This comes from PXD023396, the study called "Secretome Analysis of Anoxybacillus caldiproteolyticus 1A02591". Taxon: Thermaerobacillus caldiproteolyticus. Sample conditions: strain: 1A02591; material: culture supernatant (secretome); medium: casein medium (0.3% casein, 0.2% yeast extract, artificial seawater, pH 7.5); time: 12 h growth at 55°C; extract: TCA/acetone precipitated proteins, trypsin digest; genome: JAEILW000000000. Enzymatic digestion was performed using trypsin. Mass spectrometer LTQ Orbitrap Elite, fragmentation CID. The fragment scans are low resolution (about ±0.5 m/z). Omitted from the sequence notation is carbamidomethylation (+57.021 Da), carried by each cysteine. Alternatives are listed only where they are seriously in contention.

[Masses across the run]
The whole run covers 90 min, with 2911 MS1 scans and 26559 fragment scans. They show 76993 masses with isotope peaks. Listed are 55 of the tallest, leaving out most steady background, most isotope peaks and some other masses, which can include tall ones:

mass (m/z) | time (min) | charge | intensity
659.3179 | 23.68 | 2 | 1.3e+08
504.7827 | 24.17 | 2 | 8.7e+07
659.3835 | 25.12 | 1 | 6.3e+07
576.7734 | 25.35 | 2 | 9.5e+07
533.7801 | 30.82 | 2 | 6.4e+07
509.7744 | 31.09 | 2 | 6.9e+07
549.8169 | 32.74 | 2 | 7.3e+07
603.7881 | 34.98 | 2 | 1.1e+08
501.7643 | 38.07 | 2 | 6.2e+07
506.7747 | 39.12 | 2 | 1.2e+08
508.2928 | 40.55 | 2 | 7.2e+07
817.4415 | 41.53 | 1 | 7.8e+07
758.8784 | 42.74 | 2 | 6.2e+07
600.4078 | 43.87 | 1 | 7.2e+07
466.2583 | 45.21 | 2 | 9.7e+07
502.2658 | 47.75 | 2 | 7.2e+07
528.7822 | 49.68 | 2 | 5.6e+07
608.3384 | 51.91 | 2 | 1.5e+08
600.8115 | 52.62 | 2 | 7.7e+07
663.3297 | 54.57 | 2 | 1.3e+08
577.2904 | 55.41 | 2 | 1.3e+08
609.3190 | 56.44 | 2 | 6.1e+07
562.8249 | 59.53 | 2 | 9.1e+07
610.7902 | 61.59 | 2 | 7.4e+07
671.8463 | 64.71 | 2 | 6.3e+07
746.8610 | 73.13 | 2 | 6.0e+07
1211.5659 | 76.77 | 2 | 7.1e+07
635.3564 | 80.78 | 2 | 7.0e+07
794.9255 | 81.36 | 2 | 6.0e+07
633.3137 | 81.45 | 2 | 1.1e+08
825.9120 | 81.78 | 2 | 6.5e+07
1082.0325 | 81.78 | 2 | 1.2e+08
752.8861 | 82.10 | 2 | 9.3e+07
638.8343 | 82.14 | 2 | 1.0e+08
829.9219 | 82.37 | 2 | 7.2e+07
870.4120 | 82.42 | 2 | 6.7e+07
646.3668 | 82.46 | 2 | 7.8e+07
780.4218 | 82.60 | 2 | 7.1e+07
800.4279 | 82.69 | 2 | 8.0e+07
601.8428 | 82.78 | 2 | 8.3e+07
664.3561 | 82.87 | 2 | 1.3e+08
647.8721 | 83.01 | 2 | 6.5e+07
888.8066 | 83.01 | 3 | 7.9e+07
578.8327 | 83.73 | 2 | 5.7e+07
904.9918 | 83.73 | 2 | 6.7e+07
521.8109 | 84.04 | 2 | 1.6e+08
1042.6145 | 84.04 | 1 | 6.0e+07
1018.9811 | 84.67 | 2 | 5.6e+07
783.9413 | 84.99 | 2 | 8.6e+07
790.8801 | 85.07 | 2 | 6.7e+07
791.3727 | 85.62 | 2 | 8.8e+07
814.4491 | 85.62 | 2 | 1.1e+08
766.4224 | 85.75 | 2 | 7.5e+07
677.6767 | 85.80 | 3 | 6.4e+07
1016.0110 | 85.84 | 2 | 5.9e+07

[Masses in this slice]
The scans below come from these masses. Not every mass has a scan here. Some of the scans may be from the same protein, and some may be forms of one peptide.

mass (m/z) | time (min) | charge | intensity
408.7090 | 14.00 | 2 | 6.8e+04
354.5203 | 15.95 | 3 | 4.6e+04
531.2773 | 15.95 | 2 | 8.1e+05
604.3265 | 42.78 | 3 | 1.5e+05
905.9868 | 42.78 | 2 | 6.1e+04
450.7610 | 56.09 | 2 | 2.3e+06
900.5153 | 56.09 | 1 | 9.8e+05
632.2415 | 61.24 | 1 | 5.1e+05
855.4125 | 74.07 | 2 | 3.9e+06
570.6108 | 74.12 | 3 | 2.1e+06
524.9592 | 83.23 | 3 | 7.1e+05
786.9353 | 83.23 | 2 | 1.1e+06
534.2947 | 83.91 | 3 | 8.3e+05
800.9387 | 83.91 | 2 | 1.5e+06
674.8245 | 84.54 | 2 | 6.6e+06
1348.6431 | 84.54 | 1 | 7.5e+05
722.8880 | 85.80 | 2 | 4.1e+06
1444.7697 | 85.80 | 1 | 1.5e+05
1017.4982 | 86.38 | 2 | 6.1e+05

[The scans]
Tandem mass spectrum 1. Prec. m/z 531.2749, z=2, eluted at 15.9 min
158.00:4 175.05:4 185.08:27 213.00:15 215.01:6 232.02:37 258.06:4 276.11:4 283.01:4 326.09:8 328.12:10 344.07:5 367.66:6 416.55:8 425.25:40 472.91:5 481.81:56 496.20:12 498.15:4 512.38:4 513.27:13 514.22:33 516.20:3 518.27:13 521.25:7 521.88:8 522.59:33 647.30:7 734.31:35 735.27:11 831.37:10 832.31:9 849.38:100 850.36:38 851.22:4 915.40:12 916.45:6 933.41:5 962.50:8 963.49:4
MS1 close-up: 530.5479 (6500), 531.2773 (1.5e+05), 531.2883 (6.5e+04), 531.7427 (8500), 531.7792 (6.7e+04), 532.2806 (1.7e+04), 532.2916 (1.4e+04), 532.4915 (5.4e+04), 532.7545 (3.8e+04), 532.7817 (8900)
Sequences that fit: {"VLDSENKEK": 0.95}
Peak labels: 185.08 a2+, 213.00 b2+, 258.06 y2-H2O+, 276.11 y2+, 328.12 b3+, 367.66 y6++, 425.25 y7++, 481.81 y8++, 516.20 a5+, 518.27 y4+, 522.59 parent-H2O++, 647.30 y5+, 734.31 y6+, 735.27 y6+ isotope, 831.37 y7-H2O+, 849.38 y7+, 850.36 y7+ isotope, 915.40 b8+, 916.45 b8+ isotope, 962.50 y8+, 963.49 y8+ isotope

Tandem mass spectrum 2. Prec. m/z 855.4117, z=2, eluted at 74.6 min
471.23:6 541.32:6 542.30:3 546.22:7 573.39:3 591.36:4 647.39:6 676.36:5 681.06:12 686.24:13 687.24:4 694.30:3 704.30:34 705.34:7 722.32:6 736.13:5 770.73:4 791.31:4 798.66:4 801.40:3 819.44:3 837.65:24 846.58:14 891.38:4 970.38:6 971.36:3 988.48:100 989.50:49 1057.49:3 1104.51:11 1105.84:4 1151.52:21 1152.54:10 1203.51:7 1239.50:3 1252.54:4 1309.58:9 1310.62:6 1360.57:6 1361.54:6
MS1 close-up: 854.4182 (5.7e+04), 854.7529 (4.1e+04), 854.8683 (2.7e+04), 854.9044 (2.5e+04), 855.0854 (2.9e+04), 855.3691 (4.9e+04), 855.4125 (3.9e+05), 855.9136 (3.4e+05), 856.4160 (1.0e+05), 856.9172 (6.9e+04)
Sequences that fit: {"IGTEGTYPPFTFHDK": 0.99}
Peak labels: 541.32 b6-H2O+, 546.22 y4+, 647.39 y5+, 694.30 a7+, 704.30 b7-H2O+, 705.34 b7-H2O+ isotope, 722.32 b7+, 801.40 b8-H2O+, 819.44 b8+, 846.58 parent-H2O++, 891.38 y7+, 970.38 y8-H2O+, 988.48 y8+, 989.50 y8+ isotope, 1151.52 y9+, 1152.54 y9+ isotope, 1252.54 y10+, 1309.58 y11+, 1310.62 y11+ isotope

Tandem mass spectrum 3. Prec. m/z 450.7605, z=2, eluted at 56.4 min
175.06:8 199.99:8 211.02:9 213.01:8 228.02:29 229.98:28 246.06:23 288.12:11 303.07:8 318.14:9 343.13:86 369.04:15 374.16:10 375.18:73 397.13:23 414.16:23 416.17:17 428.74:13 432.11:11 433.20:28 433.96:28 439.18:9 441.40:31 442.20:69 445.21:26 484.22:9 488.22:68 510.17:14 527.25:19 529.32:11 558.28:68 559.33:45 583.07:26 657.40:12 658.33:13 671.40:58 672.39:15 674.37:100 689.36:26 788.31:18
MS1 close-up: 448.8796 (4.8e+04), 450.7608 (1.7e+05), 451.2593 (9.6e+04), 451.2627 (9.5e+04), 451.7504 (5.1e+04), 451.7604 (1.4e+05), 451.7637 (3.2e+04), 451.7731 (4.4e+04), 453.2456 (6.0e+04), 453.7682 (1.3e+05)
Sequences that fit: {"NDLLAQVK": 0.99}
Peak labels: 213.01 b2-NH3+, 228.02 y2-H2O+, 229.98 b2+, 246.06 y2+, 343.13 b3+, 374.16 y3+, 439.18 b4-NH3+, 441.40 parent-H2O++, 445.21 y4+, 510.17 b5-NH3+, 527.25 b5+, 558.28 y5+, 671.40 y6+, 672.39 y6+ isotope

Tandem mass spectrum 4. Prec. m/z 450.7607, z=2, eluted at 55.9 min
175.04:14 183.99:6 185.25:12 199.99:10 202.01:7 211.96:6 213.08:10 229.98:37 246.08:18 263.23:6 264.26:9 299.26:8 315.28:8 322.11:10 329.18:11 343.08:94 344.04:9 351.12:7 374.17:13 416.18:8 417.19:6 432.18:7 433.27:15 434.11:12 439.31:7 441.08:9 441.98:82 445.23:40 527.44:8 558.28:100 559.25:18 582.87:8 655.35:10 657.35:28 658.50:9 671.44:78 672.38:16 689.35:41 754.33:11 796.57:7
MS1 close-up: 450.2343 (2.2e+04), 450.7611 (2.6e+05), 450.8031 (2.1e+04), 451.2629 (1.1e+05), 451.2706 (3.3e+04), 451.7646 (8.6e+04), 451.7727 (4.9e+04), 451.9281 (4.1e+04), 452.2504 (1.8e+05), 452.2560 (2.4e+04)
The same precursor as scan 3. The peaks in common include scan 3's b2+, b3+, y2+, y3+, y4+, y5+ and y6+.
Sequences that fit: {"NDLLAQVK": 0.99}
Peak labels: 202.01 a2+, 211.96 b2-H2O+, 213.08 b2-NH3+, 229.98 b2+, 246.08 y2+, 343.08 b3+, 374.17 y3+, 441.98 parent-H2O++, 445.23 y4+, 558.28 y5+, 559.25 y5+ isotope, 655.35 b6+, 671.44 y6+, 672.38 y6+ isotope, 754.33 b7+

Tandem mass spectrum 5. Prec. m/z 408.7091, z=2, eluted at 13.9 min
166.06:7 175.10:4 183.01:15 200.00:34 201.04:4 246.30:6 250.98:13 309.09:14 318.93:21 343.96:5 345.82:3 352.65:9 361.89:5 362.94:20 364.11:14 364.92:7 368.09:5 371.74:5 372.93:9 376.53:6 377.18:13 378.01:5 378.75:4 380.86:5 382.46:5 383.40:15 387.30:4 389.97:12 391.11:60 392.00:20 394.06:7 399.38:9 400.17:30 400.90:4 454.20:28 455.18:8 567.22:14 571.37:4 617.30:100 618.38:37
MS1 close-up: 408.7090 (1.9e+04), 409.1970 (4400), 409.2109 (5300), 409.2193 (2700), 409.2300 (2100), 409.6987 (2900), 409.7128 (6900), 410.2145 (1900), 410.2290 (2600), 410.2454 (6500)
Sequences that fit: {"AQYAHAR": 0.99}
Peak labels: 175.10 y1+, 183.01 b2-NH3+, 200.00 b2+, 246.30 y2+, 309.09 y5++, 362.94 b3+, 383.40 y3+, 454.20 y4+, 455.18 y4+ isotope, 571.37 b5+, 617.30 y5+, 618.38 y5+ isotope

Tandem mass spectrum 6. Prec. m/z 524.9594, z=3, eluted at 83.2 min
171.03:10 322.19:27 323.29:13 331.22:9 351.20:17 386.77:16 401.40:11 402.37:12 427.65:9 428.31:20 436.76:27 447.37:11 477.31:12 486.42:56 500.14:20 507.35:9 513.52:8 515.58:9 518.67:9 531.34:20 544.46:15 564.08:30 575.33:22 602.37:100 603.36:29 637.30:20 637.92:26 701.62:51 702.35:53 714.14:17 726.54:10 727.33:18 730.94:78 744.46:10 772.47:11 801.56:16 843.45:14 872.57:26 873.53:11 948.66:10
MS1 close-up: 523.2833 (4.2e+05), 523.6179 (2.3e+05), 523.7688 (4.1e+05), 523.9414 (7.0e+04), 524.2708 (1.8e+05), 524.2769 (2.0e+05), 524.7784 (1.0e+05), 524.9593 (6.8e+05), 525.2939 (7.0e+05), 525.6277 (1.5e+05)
Sequences that fit: {"KLGEFPEAVAEAALK": 0.99}
Peak labels: 331.22 y3+, 351.20 y7++, 386.77 y8++, 401.40 b7++, 402.37 y4+, 428.31 b4+, 436.76 b8++, 477.31 b9-H2O++, 486.42 b9++, 500.14 y10++, 531.34 y5+, 575.33 b5+, 602.37 y6+, 603.36 y6+ isotope, 637.92 y12++, 701.62 y7+, 714.14 b14++ or y14-H2O++, 772.47 y8+, 801.56 b7+, 872.57 b8+, 873.53 b8+ isotope

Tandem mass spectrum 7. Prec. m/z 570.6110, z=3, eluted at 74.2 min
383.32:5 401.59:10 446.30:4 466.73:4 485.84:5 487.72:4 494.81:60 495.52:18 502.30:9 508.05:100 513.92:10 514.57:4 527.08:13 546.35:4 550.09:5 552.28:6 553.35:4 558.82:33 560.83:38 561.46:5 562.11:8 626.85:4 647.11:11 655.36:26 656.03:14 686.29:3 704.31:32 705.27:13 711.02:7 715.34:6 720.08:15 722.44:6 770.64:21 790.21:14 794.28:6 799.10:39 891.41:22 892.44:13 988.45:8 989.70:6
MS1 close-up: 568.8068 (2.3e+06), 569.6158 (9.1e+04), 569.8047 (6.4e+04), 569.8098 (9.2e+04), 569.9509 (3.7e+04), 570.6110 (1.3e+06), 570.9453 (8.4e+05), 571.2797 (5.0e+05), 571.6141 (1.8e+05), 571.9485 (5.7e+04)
The same neutral mass as scan 2, in a different charge state and at about the same time. The peaks in common include scan 2's b7+, y4+, y7+ and y8+.
Sequences that fit: {"IGTEGTYPPFTFHDK": 0.99}
Peak labels: 446.30 y7++, 494.81 y8++, 513.92 y13+++, 546.35 y4+, 626.85 y10++, 655.36 y11++, 704.31 b7-H2O+, 705.27 b7-H2O+ isotope, 720.08 y12++, 722.44 b7+, 770.64 y13++, 794.28 y6+, 799.10 y14++, 891.41 y7+, 892.44 y7+ isotope, 988.45 y8+

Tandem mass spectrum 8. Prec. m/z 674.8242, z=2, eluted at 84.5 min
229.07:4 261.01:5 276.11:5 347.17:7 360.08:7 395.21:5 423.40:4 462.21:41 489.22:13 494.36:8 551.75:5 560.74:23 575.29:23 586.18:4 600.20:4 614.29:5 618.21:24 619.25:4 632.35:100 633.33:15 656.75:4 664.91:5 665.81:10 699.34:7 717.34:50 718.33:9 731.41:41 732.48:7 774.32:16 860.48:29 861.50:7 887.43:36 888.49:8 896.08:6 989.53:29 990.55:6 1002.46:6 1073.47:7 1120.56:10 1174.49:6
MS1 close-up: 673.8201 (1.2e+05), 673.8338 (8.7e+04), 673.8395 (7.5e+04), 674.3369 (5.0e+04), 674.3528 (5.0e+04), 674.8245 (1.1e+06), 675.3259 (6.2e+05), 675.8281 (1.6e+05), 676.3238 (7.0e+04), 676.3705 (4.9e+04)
Sequences that fit: {"DLMEEVGLDATR": 0.99}
Peak labels: 229.07 b2+, 276.11 y2+, 347.17 y3+, 360.08 b3+, 462.21 y4+, 489.22 b4+, 551.75 y10-H2O++, 560.74 y10++, 575.29 y5+, 600.20 b5-H2O+, 614.29 y6-H2O+, 618.21 b5+, 619.25 b5+ isotope, 632.35 y6+, 633.33 y6+ isotope, 665.81 parent-H2O++, 699.34 b6-H2O+, 717.34 b6+, 718.33 b6+ isotope, 731.41 y7+, 732.48 y7+ isotope, 774.32 b7+, 860.48 y8+, 861.50 y8+ isotope, 887.43 b8+, 888.49 b8+ isotope, 989.53 y9+, 990.55 y9+ isotope, 1002.46 b9+, 1073.47 b10+, 1120.56 y10+, 1174.49 b11+

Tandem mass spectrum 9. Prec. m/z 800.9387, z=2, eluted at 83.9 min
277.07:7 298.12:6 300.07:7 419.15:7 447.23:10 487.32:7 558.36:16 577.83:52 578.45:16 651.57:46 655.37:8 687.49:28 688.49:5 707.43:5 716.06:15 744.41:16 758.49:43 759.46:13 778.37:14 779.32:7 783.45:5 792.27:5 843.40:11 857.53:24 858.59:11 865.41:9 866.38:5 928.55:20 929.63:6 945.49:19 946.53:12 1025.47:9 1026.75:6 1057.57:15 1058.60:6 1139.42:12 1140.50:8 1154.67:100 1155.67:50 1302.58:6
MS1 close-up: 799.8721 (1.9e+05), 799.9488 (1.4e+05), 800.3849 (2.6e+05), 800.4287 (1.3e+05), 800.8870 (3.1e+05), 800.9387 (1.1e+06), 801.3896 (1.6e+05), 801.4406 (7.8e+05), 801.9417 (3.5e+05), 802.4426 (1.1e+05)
Sequences that fit: {"LGEFPEAVAEAALKR": 0.99}
Peak labels: 300.07 b3+, 419.15 a4+, 447.23 b4+, 487.32 y4+, 558.36 y5+, 577.83 y11++, 651.57 y12++, 655.37 b6-H2O+, 687.49 y6+, 688.49 y6+ isotope, 716.06 y13++, 744.41 b7+, 758.49 y7+, 759.46 y7+ isotope, 843.40 b8+, 857.53 y8+, 858.59 y8+ isotope, 928.55 y9+, 929.63 y9+ isotope, 1025.47 b10-H2O+, 1057.57 y10+, 1058.60 y10+ isotope, 1154.67 y11+, 1155.67 y11+ isotope

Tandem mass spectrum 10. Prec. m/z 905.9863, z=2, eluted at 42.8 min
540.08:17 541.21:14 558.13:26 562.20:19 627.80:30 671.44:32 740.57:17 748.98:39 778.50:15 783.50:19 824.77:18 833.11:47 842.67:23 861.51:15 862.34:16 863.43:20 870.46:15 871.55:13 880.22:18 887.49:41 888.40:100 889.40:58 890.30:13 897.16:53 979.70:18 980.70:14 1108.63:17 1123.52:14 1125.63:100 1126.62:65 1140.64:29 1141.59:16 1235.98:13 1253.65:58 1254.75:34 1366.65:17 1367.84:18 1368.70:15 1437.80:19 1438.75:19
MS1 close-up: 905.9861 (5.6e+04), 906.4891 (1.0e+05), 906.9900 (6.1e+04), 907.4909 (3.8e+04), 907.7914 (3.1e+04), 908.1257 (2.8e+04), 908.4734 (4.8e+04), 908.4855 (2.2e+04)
Compared with scan 3, the neutral mass is about 910.45 Da heavier. Shared peaks include that scan's y6+. Shifted by that mass: that scan's b2+ to 1140.64 (b11+ here), b5+ to 1437.80 (b14+ here).
Sequences that fit: {"GQEGADKPKNDLLAQVK": 0.99}
Peak labels: 540.08 b6-H2O+, 558.13 b6+, 627.80 y11++ or b12++, 671.44 y6+, 748.98 y14++, 783.50 b8+ or b15++, 833.11 b16++, 897.16 parent-H2O++, 1108.63 y10-NH3+, 1123.52 b11-NH3+, 1125.63 y10+, 1126.62 y10+ isotope, 1140.64 b11+, 1141.59 b11+ isotope, 1253.65 y11+ or b12+, 1366.65 b13+, 1367.84 b13+ isotope, 1437.80 b14+, 1438.75 b14+ isotope

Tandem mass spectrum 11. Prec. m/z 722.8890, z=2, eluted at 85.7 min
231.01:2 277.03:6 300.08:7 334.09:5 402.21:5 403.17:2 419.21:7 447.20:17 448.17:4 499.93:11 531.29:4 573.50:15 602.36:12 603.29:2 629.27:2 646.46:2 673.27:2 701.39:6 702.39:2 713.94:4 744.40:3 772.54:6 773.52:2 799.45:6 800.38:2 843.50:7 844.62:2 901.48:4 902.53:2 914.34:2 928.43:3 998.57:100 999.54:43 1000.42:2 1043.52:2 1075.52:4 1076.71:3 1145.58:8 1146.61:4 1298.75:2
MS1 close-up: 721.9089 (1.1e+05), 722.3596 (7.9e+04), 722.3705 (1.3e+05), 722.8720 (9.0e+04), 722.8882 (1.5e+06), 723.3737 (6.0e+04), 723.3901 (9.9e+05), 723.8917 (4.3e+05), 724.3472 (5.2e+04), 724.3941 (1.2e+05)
Compared with scan 6, the neutral mass is about 128.09 Da lighter. Shared peaks include scan 6's y4+, y5+, y6+, y7+, y8+ and y10++. Shifted by that mass, divided by the ion's charge: that scan's b4+ to 300.08 (b3+ here), b5+ to 447.20 (b4+ here), b7+ to 673.27 (b6+ here), b8+ to 744.40 (b7+ here), y12++ to 573.50 (y11++ here).
Sequences that fit: {"LGEFPEAVAEAALK": 0.99}
Peak labels: 300.08 b3+, 402.21 y4+, 403.17 y4+ isotope, 419.21 a4+, 447.20 b4+, 448.17 b4+ isotope, 499.93 y10++, 531.29 y5+, 573.50 y11++, 602.36 y6+, 603.29 y6+ isotope, 673.27 b6+, 701.39 y7+, 702.39 y7+ isotope, 713.94 parent-H2O++, 744.40 b7+, 772.54 y8+, 773.52 y8+ isotope, 843.50 b8+, 844.62 b8+ isotope, 901.48 y9+, 902.53 y9+ isotope, 998.57 y10+, 999.54 y10+ isotope, 1043.52 b10+, 1145.58 y11+, 1146.61 y11+ isotope

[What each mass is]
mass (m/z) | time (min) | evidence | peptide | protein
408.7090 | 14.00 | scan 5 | AQYAHAR | argS
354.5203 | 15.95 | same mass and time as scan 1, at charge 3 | VLDSENKEK | argS
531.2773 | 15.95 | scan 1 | VLDSENKEK | argS
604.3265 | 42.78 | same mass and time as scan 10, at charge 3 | GQEGADKPKNDLLAQVK | Cystine transport system substrate-binding protein (A0A7V9Z645)
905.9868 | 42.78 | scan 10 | GQEGADKPKNDLLAQVK | Cystine transport system substrate-binding protein (A0A7V9Z645)
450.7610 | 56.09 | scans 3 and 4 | NDLLAQVK | Cystine transport system substrate-binding protein (A0A7V9Z645)
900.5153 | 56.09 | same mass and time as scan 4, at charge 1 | NDLLAQVK | Cystine transport system substrate-binding protein (A0A7V9Z645)
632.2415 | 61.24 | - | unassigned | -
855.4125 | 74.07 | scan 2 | IGTEGTYPPFTFHDK | Cystine transport system substrate-binding protein (A0A7V9Z645)
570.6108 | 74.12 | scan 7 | IGTEGTYPPFTFHDK | Cystine transport system substrate-binding protein (A0A7V9Z645)
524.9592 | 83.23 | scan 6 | KLGEFPEAVAEAALK | argS
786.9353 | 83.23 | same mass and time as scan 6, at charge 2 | KLGEFPEAVAEAALK | argS
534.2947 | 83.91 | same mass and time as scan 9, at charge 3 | LGEFPEAVAEAALKR | argS
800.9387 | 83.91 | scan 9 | LGEFPEAVAEAALKR | argS
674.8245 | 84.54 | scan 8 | DLMEEVGLDATR | argS
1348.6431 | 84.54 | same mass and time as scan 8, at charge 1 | DLMEEVGLDATR | argS
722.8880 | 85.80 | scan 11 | LGEFPEAVAEAALK | argS
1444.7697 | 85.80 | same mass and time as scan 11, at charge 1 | LGEFPEAVAEAALK | argS
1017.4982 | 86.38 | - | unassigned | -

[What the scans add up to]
- Scans 1, 5, 6, 8, 9 and 11: 6 peptides of Arginine--tRNA ligase (argS, A0A7W0BZG5, Thermaerobacillus caldiproteolyticus). These scans cover residues 395-406, 437-443, 478-493 and 518-526 of its 556 residues.
- Scans 2, 3, 4, 7 and 10: 3 peptides of Cystine transport system substrate-binding protein (HNR31_001543, A0A7V9Z645, Thermaerobacillus caldiproteolyticus). These scans cover residues 28-44 and 51-65 of its 270 residues.